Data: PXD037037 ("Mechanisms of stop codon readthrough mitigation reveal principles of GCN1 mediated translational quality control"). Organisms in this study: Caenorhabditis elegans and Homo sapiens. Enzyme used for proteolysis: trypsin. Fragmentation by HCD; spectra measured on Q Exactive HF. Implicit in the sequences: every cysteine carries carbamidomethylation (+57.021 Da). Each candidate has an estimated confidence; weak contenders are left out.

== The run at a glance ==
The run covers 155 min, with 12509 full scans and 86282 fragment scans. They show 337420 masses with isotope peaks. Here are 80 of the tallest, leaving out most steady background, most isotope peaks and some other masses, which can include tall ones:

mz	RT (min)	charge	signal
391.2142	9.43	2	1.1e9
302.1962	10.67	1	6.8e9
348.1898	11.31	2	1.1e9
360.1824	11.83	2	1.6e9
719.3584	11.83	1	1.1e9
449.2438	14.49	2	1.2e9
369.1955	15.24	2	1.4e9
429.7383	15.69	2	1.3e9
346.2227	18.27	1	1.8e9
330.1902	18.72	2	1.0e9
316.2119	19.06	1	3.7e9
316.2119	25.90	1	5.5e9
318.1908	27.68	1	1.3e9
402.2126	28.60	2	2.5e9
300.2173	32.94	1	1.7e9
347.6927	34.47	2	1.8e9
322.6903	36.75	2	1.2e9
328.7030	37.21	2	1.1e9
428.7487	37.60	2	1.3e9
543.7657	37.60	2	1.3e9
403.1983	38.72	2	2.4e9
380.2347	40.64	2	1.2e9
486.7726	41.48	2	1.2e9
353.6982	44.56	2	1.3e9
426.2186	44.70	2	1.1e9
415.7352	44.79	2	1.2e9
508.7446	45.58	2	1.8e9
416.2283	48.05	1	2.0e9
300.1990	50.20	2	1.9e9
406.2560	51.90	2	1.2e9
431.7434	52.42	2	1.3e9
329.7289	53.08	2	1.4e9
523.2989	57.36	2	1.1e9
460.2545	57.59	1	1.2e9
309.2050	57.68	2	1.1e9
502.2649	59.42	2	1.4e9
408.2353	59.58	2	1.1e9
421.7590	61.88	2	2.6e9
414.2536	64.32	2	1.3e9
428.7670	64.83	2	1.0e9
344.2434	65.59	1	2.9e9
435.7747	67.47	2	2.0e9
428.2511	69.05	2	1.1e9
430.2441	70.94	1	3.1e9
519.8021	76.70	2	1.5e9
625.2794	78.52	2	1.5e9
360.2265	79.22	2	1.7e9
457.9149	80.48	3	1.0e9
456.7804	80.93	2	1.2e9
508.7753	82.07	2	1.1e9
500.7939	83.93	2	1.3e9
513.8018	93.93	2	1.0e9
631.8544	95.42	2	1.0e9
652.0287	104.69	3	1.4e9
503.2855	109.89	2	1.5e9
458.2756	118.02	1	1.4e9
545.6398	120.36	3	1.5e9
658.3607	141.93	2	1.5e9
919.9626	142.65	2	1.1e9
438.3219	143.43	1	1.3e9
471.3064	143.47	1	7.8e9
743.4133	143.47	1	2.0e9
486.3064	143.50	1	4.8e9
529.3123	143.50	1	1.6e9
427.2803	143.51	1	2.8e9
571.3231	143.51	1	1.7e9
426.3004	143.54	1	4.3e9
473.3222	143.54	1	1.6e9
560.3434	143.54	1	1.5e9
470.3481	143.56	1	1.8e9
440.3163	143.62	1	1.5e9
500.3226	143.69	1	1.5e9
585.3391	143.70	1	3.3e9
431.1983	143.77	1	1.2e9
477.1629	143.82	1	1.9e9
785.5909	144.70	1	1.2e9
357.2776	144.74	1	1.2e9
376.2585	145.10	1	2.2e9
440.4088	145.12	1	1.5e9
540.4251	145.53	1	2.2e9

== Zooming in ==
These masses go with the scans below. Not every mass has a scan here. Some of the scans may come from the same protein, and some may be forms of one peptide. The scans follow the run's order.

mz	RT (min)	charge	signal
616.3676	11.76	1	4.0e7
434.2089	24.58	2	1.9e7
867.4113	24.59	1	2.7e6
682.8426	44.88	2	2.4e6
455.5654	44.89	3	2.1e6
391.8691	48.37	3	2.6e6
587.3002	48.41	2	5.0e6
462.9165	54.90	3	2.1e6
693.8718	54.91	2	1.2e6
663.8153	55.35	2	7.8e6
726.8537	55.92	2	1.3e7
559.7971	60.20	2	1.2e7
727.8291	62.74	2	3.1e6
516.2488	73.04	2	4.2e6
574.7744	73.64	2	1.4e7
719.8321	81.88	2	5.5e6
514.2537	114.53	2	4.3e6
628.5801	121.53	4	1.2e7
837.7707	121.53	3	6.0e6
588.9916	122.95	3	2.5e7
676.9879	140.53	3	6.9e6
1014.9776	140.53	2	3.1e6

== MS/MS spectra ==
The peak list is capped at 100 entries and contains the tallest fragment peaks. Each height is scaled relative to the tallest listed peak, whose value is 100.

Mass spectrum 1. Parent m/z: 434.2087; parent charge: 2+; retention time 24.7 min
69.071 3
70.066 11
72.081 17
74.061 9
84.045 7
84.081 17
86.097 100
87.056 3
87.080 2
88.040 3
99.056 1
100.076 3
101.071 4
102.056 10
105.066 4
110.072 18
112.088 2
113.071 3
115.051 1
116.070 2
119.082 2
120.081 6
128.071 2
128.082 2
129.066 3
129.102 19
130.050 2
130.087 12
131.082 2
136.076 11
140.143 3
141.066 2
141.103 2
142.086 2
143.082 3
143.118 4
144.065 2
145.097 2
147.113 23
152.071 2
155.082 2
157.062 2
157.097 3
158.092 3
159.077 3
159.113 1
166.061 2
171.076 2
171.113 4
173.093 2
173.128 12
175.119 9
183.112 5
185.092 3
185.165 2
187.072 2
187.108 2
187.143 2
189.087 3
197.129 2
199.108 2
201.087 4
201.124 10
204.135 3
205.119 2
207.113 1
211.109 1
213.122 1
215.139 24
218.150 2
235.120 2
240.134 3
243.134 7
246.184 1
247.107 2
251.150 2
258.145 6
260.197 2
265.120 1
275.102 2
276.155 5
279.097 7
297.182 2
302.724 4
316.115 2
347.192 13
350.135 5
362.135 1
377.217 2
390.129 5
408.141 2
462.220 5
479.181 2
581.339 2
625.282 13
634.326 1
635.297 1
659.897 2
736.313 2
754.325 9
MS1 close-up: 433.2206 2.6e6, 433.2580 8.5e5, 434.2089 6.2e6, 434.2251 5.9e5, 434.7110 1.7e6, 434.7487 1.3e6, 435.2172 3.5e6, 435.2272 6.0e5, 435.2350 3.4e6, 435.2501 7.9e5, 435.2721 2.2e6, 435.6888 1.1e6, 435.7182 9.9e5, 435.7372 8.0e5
Top candidate: IEYDAEK 98%
Protein: Alpha-mannosidase (aman-2, Q2PJ74)
What each peak is:
* 84.045 = imm(E-H2O)
* 84.081 = imm(K-NH3)
* 86.097 = imm(L/I)
* 88.040 = imm(D)
* 102.056 = imm(E)
* 129.102 = y1-H2O+
* 130.087 = y1-NH3+
* 136.076 = imm(Y)
* 147.113 = y1+
* 159.077 = internal DA-CO
* 173.093 = internal AE-CO
* 187.072 = internal DA
* 201.087 = internal AE
* 215.139 = a2+
* 243.134 = b2+
* 258.145 = y2-H2O+
* 276.155 = y2+
* 279.097 = internal YD
* 316.115 = internal DAE
* 347.192 = y3+
* 350.135 = internal YDA
* 390.129 = internal EYD-H2O
* 408.141 = internal EYD
* 462.220 = y4+
* 479.181 = internal EYDA
* 625.282 = y5+
* 736.313 = y6-H2O+
* 754.325 = y6+

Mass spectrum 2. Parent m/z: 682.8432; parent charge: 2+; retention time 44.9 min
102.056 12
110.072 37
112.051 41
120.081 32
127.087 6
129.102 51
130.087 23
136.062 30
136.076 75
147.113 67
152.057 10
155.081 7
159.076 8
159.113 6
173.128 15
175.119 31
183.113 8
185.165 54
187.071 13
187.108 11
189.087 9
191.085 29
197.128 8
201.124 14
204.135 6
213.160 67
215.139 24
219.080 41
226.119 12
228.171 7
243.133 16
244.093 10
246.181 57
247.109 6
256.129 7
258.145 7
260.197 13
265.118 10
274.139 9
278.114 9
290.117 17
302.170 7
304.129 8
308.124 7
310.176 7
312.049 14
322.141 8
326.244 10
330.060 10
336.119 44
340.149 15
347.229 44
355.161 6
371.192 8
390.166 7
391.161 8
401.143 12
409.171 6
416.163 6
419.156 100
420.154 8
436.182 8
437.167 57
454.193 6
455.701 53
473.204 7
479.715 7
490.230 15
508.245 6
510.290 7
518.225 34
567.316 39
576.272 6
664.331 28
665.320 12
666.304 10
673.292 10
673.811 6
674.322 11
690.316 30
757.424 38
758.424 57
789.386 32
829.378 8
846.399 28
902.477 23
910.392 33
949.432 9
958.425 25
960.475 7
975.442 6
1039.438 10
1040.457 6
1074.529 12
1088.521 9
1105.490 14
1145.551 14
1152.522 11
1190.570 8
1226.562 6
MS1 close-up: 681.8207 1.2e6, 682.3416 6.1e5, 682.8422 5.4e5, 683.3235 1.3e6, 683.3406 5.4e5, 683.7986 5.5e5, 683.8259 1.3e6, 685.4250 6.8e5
Top candidate: IVIEPM[Oxidation]SSSSGNK 99%
Protein: Alpha-mannosidase (aman-2, Q2PJ74)
What each peak is:
* 102.056 = imm(E)
* 129.102 = y1-H2O+
* 130.087 = y1-NH3+
* 147.113 = y1+
* 185.165 = a2+
* 213.160 = b2+
* 326.244 = b3+
* 455.701 = y9++
* 666.304 = y7+
* 674.322 = prec-NH3++
* 846.399 = y9-CH4SO+
* 910.392 = y9+
* 960.475 = b9+
* 975.442 = y10-CH4SO+
* 1039.438 = y10+
* 1088.521 = y11-CH4SO+
* 1152.522 = y11+
Likely interfering peptide: GEGGYLVNSQGER (2+), giving y1+ 175.119, b2+ 187.071, b3+ 244.093, y5+ 576.272, y6+ 690.316, y7+ 789.386

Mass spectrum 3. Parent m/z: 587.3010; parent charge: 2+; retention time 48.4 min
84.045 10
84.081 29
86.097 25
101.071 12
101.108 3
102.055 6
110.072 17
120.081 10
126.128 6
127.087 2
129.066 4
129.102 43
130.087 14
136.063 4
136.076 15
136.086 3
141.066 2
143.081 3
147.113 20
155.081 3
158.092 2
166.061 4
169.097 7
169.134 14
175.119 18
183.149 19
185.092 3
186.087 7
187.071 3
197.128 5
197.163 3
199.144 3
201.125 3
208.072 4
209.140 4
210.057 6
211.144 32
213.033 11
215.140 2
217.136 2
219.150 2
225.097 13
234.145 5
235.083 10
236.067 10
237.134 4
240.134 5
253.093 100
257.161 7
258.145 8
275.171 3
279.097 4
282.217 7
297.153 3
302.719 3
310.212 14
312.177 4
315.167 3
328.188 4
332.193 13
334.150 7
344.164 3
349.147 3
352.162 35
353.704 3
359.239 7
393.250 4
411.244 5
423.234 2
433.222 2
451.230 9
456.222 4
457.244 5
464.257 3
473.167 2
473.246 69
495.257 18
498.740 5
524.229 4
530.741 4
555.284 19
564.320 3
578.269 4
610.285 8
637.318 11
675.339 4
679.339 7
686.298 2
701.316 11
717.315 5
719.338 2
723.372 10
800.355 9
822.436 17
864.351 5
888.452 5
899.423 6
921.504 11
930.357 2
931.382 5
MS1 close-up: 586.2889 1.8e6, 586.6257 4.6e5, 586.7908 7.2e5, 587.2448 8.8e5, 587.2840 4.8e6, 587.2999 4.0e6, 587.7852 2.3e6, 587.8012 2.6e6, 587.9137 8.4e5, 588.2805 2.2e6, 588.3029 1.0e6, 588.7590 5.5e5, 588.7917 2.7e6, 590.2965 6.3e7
Top candidate: DHVVLDYGQK 99%
Protein: Alpha-mannosidase (aman-2, Q2PJ74)
What each peak is:
* 84.045 = imm(Q-NH3)
* 84.081 = imm(K-NH3)
* 86.097 = imm(L/I)
* 101.071 = imm(Q)
* 101.108 = imm(K)
* 110.072 = imm(H)
* 129.102 = y1-H2O+
* 130.087 = y1-NH3+
* 136.076 = imm(Y)
* 147.113 = y1+
* 225.097 = a2+
* 235.083 = b2-H2O+
* 253.093 = b2+
* 257.161 = y2-H2O+
* 258.145 = y2-NH3+
* 275.171 = y2+
* 315.167 = y3-NH3+
* 328.188 = internal VLD
* 332.193 = y3+
* 334.150 = b3-H2O+
* 352.162 = b3+
* 423.234 = a4+
* 433.222 = b4-H2O+
* 451.230 = b4+
* 495.257 = y4+
* 564.320 = b5+
* 610.285 = y5+
* 679.339 = b6+
* 723.372 = y6+
* 822.436 = y7+
* 899.423 = b8+
* 921.504 = y8+

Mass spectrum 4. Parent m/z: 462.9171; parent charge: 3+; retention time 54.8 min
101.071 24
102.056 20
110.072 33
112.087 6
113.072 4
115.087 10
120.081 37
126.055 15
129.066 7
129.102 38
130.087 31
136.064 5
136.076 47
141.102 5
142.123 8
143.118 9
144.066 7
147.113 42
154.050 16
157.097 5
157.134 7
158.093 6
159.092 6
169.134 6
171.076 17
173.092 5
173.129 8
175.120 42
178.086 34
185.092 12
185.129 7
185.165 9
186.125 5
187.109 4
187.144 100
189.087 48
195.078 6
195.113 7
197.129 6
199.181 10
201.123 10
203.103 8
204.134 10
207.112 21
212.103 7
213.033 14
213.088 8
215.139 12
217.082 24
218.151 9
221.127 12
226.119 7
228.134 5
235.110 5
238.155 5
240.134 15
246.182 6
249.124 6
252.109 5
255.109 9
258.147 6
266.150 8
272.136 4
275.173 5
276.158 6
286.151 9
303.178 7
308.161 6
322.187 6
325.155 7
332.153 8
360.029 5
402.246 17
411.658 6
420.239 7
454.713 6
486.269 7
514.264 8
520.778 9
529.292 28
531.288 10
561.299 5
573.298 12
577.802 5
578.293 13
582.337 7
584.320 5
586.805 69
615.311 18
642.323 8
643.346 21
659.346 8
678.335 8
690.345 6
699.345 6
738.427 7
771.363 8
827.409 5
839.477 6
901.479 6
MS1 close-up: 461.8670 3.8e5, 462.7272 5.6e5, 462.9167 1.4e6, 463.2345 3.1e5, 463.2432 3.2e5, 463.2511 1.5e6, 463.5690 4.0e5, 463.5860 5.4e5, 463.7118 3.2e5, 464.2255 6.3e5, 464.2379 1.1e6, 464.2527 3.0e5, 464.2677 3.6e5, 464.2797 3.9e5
Top candidate: TIDRLEQEVQR 99%
Protein: Alpha-mannosidase (aman-2, Q2PJ74)
What each peak is:
* 101.071 = imm(Q)
* 102.056 = imm(E)
* 112.087 = imm(R-NH3)
* 158.093 = y1-NH3+
* 175.120 = y1+
* 187.144 = a2+
* 197.129 = b2-H2O+
* 215.139 = b2+
* 266.150 = y4++
* 286.151 = y2-NH3+
* 303.178 = y2+
* 402.246 = y3+
* 486.269 = b4+
* 514.264 = y4-NH3+
* 520.778 = y8-NH3++
* 529.292 = y8++
* 531.288 = y4+
* 577.802 = y9-H2O++
* 578.293 = y9-NH3++
* 586.805 = y9++
* 642.323 = y5-NH3+
* 643.346 = y10++
* 659.346 = y5+
* 771.363 = y6-NH3+
* 901.479 = y7+

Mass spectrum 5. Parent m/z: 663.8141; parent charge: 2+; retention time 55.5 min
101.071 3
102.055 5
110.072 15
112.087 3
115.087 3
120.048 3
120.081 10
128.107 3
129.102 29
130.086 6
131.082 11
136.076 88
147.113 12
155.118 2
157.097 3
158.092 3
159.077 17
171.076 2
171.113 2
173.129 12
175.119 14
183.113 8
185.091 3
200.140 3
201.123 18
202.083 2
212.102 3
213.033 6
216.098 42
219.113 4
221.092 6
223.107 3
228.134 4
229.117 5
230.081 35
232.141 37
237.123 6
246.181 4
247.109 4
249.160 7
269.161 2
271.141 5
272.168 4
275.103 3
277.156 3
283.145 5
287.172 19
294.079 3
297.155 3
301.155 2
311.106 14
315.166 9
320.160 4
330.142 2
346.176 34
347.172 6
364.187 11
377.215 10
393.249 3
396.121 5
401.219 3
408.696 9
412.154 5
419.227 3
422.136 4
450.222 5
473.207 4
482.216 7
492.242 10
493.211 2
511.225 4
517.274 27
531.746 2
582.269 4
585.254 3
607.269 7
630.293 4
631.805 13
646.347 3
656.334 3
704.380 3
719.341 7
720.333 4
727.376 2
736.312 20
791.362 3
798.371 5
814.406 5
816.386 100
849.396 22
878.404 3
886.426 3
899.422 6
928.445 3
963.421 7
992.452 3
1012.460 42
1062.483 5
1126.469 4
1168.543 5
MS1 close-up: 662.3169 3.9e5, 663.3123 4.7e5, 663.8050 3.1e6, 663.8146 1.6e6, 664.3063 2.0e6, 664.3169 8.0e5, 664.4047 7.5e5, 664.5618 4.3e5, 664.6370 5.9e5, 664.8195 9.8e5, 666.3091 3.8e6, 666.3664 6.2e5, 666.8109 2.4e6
Top candidate: SAGVYIEDDTTR 99%
Protein: Alpha-mannosidase (aman-2, Q2PJ74)
What each peak is:
* 102.055 = imm(E)
* 112.087 = imm(R-NH3)
* 131.082 = a2+
* 136.076 = imm(Y)
* 158.092 = y1-NH3+
* 159.077 = b2+
* 175.119 = y1+
* 216.098 = b3+
* 228.134 = internal AGV
* 287.172 = a4+
* 297.155 = b4-H2O+
* 315.166 = b4+
* 320.160 = internal GVY
* 377.215 = y3+
* 492.242 = y4+
* 607.269 = y5+
* 736.312 = y6+
* 849.396 = y7+
* 1012.460 = y8+
* 1168.543 = y10+

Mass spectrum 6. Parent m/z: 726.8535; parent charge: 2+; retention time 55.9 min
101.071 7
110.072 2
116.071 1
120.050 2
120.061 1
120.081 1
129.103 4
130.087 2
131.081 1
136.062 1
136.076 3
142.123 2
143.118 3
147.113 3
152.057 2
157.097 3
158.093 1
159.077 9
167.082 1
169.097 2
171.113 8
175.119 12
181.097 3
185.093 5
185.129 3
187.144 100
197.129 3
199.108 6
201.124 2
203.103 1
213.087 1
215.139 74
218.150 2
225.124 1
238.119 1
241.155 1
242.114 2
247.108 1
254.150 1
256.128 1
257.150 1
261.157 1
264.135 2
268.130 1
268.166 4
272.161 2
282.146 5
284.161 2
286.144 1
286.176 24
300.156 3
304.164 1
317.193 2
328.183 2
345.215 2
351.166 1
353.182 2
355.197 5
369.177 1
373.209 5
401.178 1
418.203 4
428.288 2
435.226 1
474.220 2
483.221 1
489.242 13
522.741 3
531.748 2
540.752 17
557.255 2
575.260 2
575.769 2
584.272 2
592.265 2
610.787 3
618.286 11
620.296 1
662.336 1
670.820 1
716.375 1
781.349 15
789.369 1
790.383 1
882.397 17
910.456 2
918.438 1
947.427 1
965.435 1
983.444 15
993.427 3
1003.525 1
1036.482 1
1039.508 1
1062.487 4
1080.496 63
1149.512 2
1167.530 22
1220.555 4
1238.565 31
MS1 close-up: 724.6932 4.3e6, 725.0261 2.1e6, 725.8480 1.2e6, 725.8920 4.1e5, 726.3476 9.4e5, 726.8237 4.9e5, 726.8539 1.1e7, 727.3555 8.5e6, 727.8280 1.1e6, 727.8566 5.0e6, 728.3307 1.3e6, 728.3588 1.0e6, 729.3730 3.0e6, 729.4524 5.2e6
Top candidate: TLASPTTYEANER 99%
Protein: Alpha-mannosidase (aman-2, Q2PJ74)
What each peak is:
* 131.081 = internal AS-CO
* 136.076 = imm(Y)
* 157.097 = internal SP-CO
* 158.093 = y1-NH3+
* 159.077 = internal AS
* 167.082 = internal SP-H2O
* 171.113 = internal PT-CO
* 175.119 = y1+
* 181.097 = internal PT-H2O
* 185.093 = internal SP
* 185.129 = internal LA
* 187.144 = a2+
* 197.129 = b2-H2O+
* 199.108 = internal PT
* 203.103 = internal TT
* 215.139 = b2+
* 238.119 = internal ASP-H2O
* 254.150 = internal LAS-H2O
* 256.128 = internal ASP
* 268.166 = b3-H2O+
* 272.161 = internal LAS
* 282.146 = internal PTT-H2O
* 286.176 = b3+
* 300.156 = internal PTT
* 304.164 = y2+
* 345.215 = a4+
* 355.197 = b4-H2O+
* 373.209 = b4+
* 401.178 = y3-NH3+
* 418.203 = y3+
* 483.221 = y8-H2O++
* 489.242 = y4+
* 531.748 = y9-H2O++
* 540.752 = y9++
* 575.260 = y10-H2O++
* 584.272 = y10++
* 592.265 = internal PTTYE
* 610.787 = y11-H2O++
* 618.286 = y5+
* 781.349 = y6+
* 882.397 = y7+
* 965.435 = y8-H2O+
* 983.444 = y8+
* 1062.487 = y9-H2O+
* 1080.496 = y9+
* 1149.512 = y10-H2O+
* 1167.530 = y10+
* 1220.555 = y11-H2O+
* 1238.565 = y11+

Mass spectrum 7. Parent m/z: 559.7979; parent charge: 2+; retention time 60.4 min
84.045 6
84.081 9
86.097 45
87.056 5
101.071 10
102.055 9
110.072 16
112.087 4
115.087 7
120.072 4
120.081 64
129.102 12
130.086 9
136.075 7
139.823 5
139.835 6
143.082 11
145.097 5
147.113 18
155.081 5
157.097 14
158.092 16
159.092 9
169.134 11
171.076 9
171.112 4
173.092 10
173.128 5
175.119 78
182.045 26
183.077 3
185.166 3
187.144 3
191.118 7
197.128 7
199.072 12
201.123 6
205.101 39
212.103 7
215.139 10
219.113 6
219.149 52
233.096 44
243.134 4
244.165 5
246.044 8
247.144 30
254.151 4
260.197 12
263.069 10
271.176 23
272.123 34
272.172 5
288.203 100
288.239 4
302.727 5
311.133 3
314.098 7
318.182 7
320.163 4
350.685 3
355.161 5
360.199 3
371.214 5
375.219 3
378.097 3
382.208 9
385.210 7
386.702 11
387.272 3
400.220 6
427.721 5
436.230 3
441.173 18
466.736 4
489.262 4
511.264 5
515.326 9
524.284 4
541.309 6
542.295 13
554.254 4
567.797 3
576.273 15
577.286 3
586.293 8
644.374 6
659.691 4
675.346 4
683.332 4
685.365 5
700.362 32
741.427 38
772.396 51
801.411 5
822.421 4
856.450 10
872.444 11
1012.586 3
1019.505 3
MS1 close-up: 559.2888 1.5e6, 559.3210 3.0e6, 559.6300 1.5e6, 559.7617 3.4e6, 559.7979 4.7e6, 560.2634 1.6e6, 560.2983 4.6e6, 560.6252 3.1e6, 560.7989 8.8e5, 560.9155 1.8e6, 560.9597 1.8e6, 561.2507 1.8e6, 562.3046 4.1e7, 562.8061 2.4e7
Top candidate: VFATPNNDLK 99%
Protein: Alpha-mannosidase (aman-2, Q2PJ74)
What each peak is:
* 84.081 = imm(K-NH3)
* 86.097 = imm(L/I)
* 87.056 = imm(N)
* 120.081 = imm(F)
* 129.102 = y1-H2O+
* 130.086 = y1-NH3+
* 147.113 = y1+
* 219.149 = a2+
* 247.144 = b2+
* 260.197 = y2+
* 318.182 = b3+
* 350.685 = y6++
* 375.219 = y3+
* 427.721 = y8-H2O++
* 441.173 = internal PNND
* 489.262 = y4+
* 554.254 = internal PNNDL
* 683.332 = y6-NH3+
* 700.362 = y6+
* 801.411 = y7+
* 872.444 = y8+
* 1019.505 = y9+
Likely interfering peptide: DM[Oxidation]DPEQVLR (2+), giving y1+ 175.119, b2+ 263.069, y2+ 288.203, b3+ 378.097, y3+ 387.272, y4+ 515.326, y5+ 644.374, y6+ 741.427, y7+ 856.450

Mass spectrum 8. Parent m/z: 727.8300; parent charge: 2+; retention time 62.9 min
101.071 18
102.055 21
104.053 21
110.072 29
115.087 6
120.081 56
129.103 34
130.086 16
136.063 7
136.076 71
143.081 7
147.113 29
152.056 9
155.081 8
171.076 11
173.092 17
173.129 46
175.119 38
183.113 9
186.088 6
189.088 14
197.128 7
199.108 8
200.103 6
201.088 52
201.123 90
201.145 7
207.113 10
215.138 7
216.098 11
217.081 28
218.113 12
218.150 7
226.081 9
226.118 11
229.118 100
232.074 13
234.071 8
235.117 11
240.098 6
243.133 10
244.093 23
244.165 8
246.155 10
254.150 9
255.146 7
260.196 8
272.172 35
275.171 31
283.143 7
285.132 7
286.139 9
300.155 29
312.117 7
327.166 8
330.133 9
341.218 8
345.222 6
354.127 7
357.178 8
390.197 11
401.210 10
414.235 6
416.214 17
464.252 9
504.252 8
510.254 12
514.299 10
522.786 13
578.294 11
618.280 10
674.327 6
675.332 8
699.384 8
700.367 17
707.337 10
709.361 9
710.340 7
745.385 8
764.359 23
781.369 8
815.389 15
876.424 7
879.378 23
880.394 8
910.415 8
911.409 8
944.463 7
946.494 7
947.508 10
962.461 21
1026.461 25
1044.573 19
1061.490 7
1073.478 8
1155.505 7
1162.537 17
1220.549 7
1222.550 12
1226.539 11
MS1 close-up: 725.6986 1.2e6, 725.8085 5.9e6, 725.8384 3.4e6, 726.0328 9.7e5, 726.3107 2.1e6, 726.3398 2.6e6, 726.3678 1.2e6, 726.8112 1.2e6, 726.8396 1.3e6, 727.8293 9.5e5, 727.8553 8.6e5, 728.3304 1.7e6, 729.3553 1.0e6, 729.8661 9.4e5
Top candidate: VEAEFDGENGM[Oxidation]IK 99%
Protein: Alpha-mannosidase (aman-2, Q2PJ74)
What each peak is:
* 102.055 = imm(E)
* 104.053 = imm(M)
* 120.081 = imm(F)
* 129.103 = y1-H2O+
* 130.086 = y1-NH3+
* 147.113 = y1+
* 201.123 = a2+
* 229.118 = b2+
* 260.196 = y2+
* 300.155 = b3+
* 464.252 = y4+
* 514.299 = y5-CH4SO+
* 578.294 = y5+
* 707.337 = y6+
* 764.359 = y7+
* 815.389 = y8-CH4SO+
* 879.378 = y8+
* 962.461 = y9-CH4SO+
* 1026.461 = y9+
* 1155.505 = y10+
* 1162.537 = y11-CH4SO+
* 1226.539 = y11+

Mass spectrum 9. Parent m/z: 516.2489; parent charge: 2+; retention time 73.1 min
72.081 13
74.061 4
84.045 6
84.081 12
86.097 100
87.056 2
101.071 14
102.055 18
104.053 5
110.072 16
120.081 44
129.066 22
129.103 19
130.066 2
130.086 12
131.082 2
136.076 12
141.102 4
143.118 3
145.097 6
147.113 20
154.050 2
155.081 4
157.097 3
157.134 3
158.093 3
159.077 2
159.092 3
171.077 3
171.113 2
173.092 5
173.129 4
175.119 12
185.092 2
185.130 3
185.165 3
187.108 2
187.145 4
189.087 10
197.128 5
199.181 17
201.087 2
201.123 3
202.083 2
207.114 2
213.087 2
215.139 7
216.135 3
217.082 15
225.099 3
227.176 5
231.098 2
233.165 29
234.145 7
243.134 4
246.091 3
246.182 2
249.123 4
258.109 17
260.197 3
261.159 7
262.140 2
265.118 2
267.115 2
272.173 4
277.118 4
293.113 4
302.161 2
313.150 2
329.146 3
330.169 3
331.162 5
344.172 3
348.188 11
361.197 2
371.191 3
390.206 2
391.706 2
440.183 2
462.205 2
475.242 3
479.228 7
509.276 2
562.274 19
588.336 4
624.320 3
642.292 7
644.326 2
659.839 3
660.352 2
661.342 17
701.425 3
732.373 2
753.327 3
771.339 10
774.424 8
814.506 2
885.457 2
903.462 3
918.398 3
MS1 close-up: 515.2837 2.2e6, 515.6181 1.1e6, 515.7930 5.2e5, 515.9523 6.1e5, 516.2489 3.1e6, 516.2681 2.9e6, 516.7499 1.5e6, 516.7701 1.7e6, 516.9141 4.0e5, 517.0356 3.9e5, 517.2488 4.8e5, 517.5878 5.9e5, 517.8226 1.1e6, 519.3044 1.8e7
Top candidate: LFEYMNSK 99%
Protein: Alpha-mannosidase (aman-2, Q2PJ74)
What each peak is:
* 84.045 = imm(E-H2O)
* 84.081 = imm(K-NH3)
* 86.097 = imm(L/I)
* 87.056 = imm(N)
* 102.055 = imm(E)
* 104.053 = imm(M)
* 120.081 = imm(F)
* 129.103 = y1-H2O+
* 130.086 = y1-NH3+
* 136.076 = imm(Y)
* 147.113 = y1+
* 202.083 = internal NS
* 216.135 = y2-H2O+
* 233.165 = a2+
* 234.145 = y2+
* 246.091 = internal MN
* 249.123 = internal FE-CO
* 261.159 = b2+
* 265.118 = internal EY-CO
* 277.118 = internal FE
* 293.113 = internal EY
* 331.162 = y3-NH3+
* 348.188 = y3+
* 390.206 = b3+
* 440.183 = internal FEY
* 462.205 = y4-NH3+
* 479.228 = y4+
* 642.292 = y5+
* 753.327 = y6-H2O+
* 771.339 = y6+
* 918.398 = y7+

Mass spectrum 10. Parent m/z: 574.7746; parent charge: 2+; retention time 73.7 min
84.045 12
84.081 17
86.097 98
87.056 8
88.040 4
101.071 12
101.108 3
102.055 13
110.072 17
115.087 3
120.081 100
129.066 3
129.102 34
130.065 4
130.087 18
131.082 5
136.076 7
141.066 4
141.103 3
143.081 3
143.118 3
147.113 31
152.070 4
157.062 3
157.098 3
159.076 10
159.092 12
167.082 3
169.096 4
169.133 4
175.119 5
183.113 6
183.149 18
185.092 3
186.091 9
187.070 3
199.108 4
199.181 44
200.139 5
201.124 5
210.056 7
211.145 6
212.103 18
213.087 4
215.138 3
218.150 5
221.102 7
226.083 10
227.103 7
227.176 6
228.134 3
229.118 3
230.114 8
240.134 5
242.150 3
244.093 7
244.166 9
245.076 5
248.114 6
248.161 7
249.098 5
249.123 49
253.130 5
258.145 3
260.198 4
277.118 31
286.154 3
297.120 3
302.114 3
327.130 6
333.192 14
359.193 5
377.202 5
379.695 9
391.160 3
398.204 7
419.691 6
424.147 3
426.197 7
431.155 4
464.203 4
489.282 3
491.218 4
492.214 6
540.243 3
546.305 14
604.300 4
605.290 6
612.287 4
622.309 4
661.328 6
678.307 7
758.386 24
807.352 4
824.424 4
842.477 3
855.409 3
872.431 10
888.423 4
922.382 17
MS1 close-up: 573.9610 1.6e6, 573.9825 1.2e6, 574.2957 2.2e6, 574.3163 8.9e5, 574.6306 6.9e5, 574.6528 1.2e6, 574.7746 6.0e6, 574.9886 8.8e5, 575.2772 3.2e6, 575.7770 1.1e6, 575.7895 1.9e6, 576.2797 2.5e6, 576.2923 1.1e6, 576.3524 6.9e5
Top candidate: FENPDGGVWK 99%
Protein: Alpha-mannosidase (aman-2, Q2PJ74)
What each peak is:
* 84.045 = imm(E-H2O)
* 84.081 = imm(K-NH3)
* 87.056 = imm(N)
* 88.040 = imm(D)
* 101.108 = imm(K)
* 102.055 = imm(E)
* 120.081 = imm(F)
* 129.102 = y1-H2O+
* 130.087 = y1-NH3+
* 147.113 = y1+
* 159.092 = imm(W)
* 249.123 = a2+
* 277.118 = b2+
* 327.130 = internal NPD
* 333.192 = y2+
* 379.695 = y7++
* 391.160 = b3+
* 426.197 = internal PDGGV
* 489.282 = y4+
* 546.305 = y5+
* 661.328 = y6+
* 758.386 = y7+
* 855.409 = y8-NH3+
* 872.431 = y8+

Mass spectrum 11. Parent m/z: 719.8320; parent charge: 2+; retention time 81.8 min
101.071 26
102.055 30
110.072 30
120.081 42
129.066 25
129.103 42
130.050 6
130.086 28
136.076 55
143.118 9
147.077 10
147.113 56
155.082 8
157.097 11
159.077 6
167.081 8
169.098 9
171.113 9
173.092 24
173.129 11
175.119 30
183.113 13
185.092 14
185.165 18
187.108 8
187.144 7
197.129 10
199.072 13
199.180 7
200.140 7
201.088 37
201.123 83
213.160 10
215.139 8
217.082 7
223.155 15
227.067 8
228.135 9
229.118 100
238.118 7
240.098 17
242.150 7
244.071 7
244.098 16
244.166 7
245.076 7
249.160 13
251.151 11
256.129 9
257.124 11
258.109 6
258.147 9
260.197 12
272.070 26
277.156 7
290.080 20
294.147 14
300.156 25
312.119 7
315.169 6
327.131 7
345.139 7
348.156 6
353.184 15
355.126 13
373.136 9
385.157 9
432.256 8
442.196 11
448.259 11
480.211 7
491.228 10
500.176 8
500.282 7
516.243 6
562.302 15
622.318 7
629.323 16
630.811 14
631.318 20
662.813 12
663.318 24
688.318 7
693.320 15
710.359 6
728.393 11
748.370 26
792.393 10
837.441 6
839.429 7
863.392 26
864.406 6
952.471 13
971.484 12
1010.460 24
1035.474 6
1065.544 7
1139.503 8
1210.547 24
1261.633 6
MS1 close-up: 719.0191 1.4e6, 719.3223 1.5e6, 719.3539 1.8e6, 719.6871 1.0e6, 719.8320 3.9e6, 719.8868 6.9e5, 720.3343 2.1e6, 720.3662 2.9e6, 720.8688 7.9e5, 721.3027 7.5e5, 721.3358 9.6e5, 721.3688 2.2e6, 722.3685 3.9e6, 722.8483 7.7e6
Relative to scan 8, the neutral mass is about 16.00 Da lighter. The peaks in common include that scan's b2+, b3+, y1+ and y2+. Moved by the same mass: scan 8's y4+ to 448.259, y5+ to 562.302, y7+ to 748.370, y8+ to 863.392, y9+ to 1010.460.
Top candidate: VEAEFDGENGMIK 99%
Protein: Alpha-mannosidase (aman-2, Q2PJ74)
What each peak is:
* 102.055 = imm(E)
* 120.081 = imm(F)
* 129.103 = y1-H2O+
* 130.086 = y1-NH3+
* 147.113 = y1+
* 201.123 = a2+
* 229.118 = b2+
* 260.197 = y2+
* 300.156 = b3+
* 348.156 = internal AEF
* 448.259 = y4+
* 562.302 = y5+
* 748.370 = y7+
* 863.392 = y8+
* 1010.460 = y9+
* 1139.503 = y10+
* 1210.547 = y11+

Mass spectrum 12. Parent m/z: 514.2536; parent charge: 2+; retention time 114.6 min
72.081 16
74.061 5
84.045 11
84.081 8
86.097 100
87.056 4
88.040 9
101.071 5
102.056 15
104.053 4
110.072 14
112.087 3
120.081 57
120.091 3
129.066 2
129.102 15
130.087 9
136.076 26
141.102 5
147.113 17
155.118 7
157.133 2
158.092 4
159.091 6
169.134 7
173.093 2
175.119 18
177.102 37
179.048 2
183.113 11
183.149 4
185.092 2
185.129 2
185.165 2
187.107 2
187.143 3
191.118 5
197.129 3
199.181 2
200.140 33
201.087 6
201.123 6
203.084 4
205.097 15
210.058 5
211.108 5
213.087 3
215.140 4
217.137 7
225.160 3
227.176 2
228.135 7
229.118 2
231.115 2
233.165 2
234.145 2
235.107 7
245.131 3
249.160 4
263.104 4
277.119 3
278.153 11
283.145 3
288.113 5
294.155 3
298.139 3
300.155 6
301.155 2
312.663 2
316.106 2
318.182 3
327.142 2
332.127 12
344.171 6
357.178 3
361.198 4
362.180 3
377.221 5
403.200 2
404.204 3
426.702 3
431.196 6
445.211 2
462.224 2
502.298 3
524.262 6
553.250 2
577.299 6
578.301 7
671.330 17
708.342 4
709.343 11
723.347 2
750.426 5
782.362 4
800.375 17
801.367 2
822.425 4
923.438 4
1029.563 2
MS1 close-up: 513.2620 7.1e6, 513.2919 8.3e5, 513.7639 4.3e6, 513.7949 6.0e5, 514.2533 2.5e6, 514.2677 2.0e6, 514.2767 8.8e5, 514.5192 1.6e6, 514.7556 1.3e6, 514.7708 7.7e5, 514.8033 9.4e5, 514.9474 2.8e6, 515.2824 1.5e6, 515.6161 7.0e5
Top candidate: NLEFYWR 98%
Protein: Alpha-mannosidase (aman-2, Q2PJ74)
What each peak is:
* 84.045 = imm(E-H2O)
* 86.097 = imm(L/I)
* 87.056 = a1+
* 102.056 = imm(E)
* 112.087 = imm(R-NH3)
* 120.081 = imm(F)
* 136.076 = imm(Y)
* 158.092 = y1-NH3+
* 159.091 = imm(W)
* 175.119 = y1+
* 200.140 = a2+
* 211.108 = b2-NH3+
* 228.135 = b2+
* 277.119 = internal EF
* 344.171 = y2-NH3+
* 357.178 = b3+
* 361.198 = y2+
* 524.262 = y3+
* 671.330 = y4+
* 782.362 = y5-H2O+
* 800.375 = y5+

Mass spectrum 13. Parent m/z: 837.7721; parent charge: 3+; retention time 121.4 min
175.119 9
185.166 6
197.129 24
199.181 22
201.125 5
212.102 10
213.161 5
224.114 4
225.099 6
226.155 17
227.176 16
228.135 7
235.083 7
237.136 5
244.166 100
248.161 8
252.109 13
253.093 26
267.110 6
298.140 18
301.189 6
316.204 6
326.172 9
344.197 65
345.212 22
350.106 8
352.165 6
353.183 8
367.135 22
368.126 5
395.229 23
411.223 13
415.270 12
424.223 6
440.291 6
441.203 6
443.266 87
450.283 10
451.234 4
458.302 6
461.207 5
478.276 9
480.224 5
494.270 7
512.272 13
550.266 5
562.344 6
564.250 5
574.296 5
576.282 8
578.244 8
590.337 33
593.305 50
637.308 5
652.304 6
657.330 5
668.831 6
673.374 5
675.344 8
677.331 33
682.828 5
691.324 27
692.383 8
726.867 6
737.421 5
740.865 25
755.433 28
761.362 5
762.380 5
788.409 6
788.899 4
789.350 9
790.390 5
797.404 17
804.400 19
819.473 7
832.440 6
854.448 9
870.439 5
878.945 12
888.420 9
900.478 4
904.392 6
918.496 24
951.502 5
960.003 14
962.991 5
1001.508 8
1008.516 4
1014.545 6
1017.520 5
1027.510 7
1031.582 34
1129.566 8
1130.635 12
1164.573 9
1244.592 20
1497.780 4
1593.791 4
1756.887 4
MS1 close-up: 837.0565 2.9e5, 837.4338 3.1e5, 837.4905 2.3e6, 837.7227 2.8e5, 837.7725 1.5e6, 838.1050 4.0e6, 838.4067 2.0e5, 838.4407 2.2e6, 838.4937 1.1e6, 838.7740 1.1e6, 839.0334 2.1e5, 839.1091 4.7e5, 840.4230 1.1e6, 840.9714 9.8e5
Top candidate: LLNHDPNPIDDHVIYPAELTPK 99%
Protein: Histidine phosphatase family protein (acp-6, Q9GUF2)
What each peak is:
* 185.166 = internal VI-CO
* 199.181 = a2+
* 212.102 = internal PN
* 213.161 = internal VI
* 224.114 = internal NH-CO
* 225.099 = internal HD-CO
* 226.155 = y2-H2O+
* 227.176 = b2+
* 228.135 = internal LN
* 237.136 = internal HV
* 244.166 = y2+
* 252.109 = internal NH
* 253.093 = internal HD
* 298.140 = internal PAE
* 326.172 = internal PID
* 345.212 = y3+
* 352.165 = internal DHV
* 367.135 = internal NHD
* 411.223 = internal PAEL
* 440.291 = y4-H2O+
* 450.283 = a4+
* 451.234 = b8++
* 458.302 = y4+
* 461.207 = internal YPAE
* 478.276 = b4+
* 480.224 = internal LNHD
* 512.272 = internal PAELT
* 576.282 = b5-NH3+
* 593.305 = b5+
* 677.331 = internal PIDDHV
* 682.828 = b12-NH3++
* 691.324 = b12++
* 737.421 = y7-H2O+
* 740.865 = b13++
* 755.433 = y7+
* 762.380 = y20+++
* 788.409 = b14-H2O++
* 788.899 = b14-NH3++
* 797.404 = b14++
* 804.400 = b7+
* 854.448 = y15++
* 870.439 = b15-NH3++
* 878.945 = b15++
* 900.478 = y8-H2O+
* 918.496 = y8+
* 951.502 = y17-NH3++
* 960.003 = y17++
* 962.991 = b17++
* 1008.516 = y18-H2O++
* 1014.545 = b9+
* 1017.520 = y18++
* 1027.510 = b18++
* 1031.582 = y9+
* 1129.566 = b10+
* 1130.635 = y10+
* 1244.592 = b11+
* 1497.780 = y13+
* 1593.791 = b14+
* 1756.887 = b15+

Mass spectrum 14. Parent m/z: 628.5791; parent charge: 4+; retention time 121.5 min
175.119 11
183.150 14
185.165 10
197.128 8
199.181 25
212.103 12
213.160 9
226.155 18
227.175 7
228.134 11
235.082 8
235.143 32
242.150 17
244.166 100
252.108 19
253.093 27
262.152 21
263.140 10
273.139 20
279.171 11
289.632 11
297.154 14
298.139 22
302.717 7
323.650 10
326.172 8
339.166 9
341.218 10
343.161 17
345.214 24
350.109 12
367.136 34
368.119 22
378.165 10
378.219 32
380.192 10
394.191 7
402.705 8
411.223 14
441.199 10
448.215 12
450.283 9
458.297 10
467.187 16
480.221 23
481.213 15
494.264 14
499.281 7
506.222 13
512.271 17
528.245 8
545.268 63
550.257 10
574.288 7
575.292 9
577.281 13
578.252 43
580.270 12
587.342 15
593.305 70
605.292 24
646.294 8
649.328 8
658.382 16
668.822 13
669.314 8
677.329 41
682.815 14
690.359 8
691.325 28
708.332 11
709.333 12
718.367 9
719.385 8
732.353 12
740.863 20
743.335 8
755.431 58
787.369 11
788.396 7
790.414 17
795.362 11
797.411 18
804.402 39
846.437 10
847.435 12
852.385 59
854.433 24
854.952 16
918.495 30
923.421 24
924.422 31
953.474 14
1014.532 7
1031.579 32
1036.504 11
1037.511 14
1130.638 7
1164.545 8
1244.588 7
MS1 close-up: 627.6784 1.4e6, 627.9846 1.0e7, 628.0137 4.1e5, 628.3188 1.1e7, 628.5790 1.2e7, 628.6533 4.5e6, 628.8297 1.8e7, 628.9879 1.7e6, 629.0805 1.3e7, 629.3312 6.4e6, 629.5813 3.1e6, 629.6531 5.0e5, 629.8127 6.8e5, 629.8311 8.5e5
Same neutral mass as scan 13, at another charge and at about the same time. The peaks in common include that scan's b14++, y2+, y3+, y4+, y7+, y8+, y9+ and y10+.
Top candidate: LLNHDPNPIDDHVIYPAELTPK 99%
Protein: Histidine phosphatase family protein (acp-6, Q9GUF2)
What each peak is:
* 199.181 = a2+
* 226.155 = y2-H2O+
* 227.175 = b2+
* 244.166 = y2+
* 297.154 = b5++
* 298.139 = internal PAE
* 326.172 = internal PID
* 341.218 = b3+
* 345.214 = y3+
* 367.136 = internal NHD
* 368.119 = internal DDH
* 378.219 = y7++
* 394.191 = b7-NH3++
* 402.705 = b7++
* 411.223 = internal PAEL
* 441.199 = internal PIDD
* 458.297 = y4+
* 467.187 = internal DDHV
* 480.221 = internal LNHD
* 512.271 = internal PAELT
* 575.292 = b5-H2O+
* 587.342 = y5+
* 593.305 = b5+
* 658.382 = y6+
* 677.329 = internal PIDDHV
* 682.815 = b12-NH3++
* 690.359 = b6+
* 691.325 = b12++
* 732.353 = b13-NH3++
* 740.863 = b13++
* 755.431 = y7+
* 787.369 = b7-NH3+
* 788.396 = b14-H2O++
* 797.411 = b14++
* 804.402 = b7+
* 918.495 = y8+
* 1014.532 = b9+
* 1031.579 = y9+
* 1130.638 = y10+
* 1244.588 = b11+
Likely interfering peptide: VYDAGVIQLAGSYPGESR (3+), giving y1+ 175.119, y2+ 262.152, b2+ 263.140, b3+ 378.165, y4+ 448.215, b5+ 506.222, y5+ 545.268, b6+ 605.292, y6+ 708.332, y7+ 795.362, b8+ 846.437, y8+ 852.385, y9+ 923.421, y10+ 1036.504

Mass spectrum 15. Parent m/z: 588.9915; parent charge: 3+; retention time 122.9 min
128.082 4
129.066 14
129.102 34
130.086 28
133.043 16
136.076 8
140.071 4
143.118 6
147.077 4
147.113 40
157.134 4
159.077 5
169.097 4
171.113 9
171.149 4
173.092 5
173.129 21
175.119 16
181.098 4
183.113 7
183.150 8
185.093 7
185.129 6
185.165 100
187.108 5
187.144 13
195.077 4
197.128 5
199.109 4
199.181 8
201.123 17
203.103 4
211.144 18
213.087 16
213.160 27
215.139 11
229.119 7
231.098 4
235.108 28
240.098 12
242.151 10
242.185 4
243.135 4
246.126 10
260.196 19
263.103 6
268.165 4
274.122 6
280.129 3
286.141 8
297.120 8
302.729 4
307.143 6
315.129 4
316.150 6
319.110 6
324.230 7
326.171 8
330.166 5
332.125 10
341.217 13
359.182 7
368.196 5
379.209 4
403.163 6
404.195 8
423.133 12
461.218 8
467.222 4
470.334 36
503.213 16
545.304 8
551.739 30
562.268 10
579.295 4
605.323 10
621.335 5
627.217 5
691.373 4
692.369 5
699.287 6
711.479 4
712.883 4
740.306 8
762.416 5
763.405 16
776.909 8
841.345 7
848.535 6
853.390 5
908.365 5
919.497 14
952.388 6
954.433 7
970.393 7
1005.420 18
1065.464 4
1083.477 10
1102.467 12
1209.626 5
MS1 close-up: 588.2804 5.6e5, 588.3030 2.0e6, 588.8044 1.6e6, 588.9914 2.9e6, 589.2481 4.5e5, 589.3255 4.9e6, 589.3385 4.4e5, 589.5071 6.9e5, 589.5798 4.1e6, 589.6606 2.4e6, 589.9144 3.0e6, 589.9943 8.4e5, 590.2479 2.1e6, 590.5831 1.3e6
Top candidate: no peptide assigned

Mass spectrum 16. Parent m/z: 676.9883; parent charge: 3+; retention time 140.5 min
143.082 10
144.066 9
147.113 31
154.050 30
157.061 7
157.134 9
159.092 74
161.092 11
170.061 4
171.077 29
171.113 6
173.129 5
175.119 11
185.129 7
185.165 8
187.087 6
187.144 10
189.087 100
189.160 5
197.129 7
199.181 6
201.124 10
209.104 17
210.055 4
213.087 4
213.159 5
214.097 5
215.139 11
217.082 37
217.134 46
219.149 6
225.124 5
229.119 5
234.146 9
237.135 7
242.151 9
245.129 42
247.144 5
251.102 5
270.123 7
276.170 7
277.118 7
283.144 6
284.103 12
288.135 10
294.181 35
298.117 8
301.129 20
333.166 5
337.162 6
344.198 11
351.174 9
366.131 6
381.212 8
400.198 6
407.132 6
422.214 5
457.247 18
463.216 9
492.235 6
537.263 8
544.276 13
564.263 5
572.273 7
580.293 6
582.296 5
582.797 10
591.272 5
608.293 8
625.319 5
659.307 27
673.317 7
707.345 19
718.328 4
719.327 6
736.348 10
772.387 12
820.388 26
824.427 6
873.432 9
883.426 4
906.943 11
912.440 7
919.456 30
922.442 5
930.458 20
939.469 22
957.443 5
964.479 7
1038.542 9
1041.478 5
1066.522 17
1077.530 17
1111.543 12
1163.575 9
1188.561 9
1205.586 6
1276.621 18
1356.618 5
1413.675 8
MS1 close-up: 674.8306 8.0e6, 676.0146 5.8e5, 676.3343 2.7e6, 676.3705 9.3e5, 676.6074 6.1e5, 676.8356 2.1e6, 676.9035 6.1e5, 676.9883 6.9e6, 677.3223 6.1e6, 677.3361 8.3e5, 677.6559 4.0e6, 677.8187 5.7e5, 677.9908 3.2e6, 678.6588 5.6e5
Top candidate: SEWNVHAQFGTLSDYFK 99%
Protein: Alpha-mannosidase (aman-2, Q2PJ74)
What each peak is:
* 147.113 = y1+
* 159.092 = imm(W)
* 189.087 = a2+
* 217.082 = b2+
* 276.170 = y2-H2O+
* 294.181 = y2+
* 337.162 = internal HAQ
* 366.131 = internal SDY
* 400.198 = internal WNV
* 422.214 = internal NVHA
* 457.247 = y3+
* 572.273 = y4+
* 659.307 = y5+
* 707.345 = y12++
* 772.387 = y6+
* 873.432 = y7+
* 906.943 = y15++
* 912.440 = y8-H2O+
* 930.458 = y8+
* 1077.530 = y9+
* 1188.561 = y10-NH3+
* 1205.586 = y10+
* 1276.621 = y11+
* 1413.675 = y12+

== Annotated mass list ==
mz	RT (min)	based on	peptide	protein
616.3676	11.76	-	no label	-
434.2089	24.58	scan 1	IEYDAEK	aman-2
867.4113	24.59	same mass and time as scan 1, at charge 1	IEYDAEK	aman-2
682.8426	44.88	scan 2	IVIEPM[Oxidation]SSSSGNK	aman-2
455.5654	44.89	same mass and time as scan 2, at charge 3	IVIEPM[Oxidation]SSSSGNK	aman-2
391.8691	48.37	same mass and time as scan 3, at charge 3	DHVVLDYGQK	aman-2
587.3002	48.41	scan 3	DHVVLDYGQK	aman-2
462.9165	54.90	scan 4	TIDRLEQEVQR	aman-2
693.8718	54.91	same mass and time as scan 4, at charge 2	TIDRLEQEVQR	aman-2
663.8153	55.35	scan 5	SAGVYIEDDTTR	aman-2
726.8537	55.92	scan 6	TLASPTTYEANER	aman-2
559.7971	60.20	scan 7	VFATPNNDLK	aman-2
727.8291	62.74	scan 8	VEAEFDGENGM[Oxidation]IK	aman-2
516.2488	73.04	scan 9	LFEYMNSK	aman-2
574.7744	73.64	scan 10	FENPDGGVWK	aman-2
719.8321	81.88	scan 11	VEAEFDGENGMIK	aman-2
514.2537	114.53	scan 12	NLEFYWR	aman-2
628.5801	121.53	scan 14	LLNHDPNPIDDHVIYPAELTPK	acp-6
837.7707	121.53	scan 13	LLNHDPNPIDDHVIYPAELTPK	acp-6
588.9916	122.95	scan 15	no label	-
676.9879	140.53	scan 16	SEWNVHAQFGTLSDYFK	aman-2
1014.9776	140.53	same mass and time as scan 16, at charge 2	SEWNVHAQFGTLSDYFK	aman-2

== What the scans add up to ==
- Scans 1, 2, 3, 4, 5, 6, 7, 8, 9, 10, 11, 12 and 16: 12 peptides of Alpha-mannosidase (aman-2, Q2PJ74). These scans cover residues 60-70, 154-163, 168-174, 344-350, 462-486, 586-595, 761-773, 843-852, 924-935, 986-998 and 1053-1065 of its 1145 residues.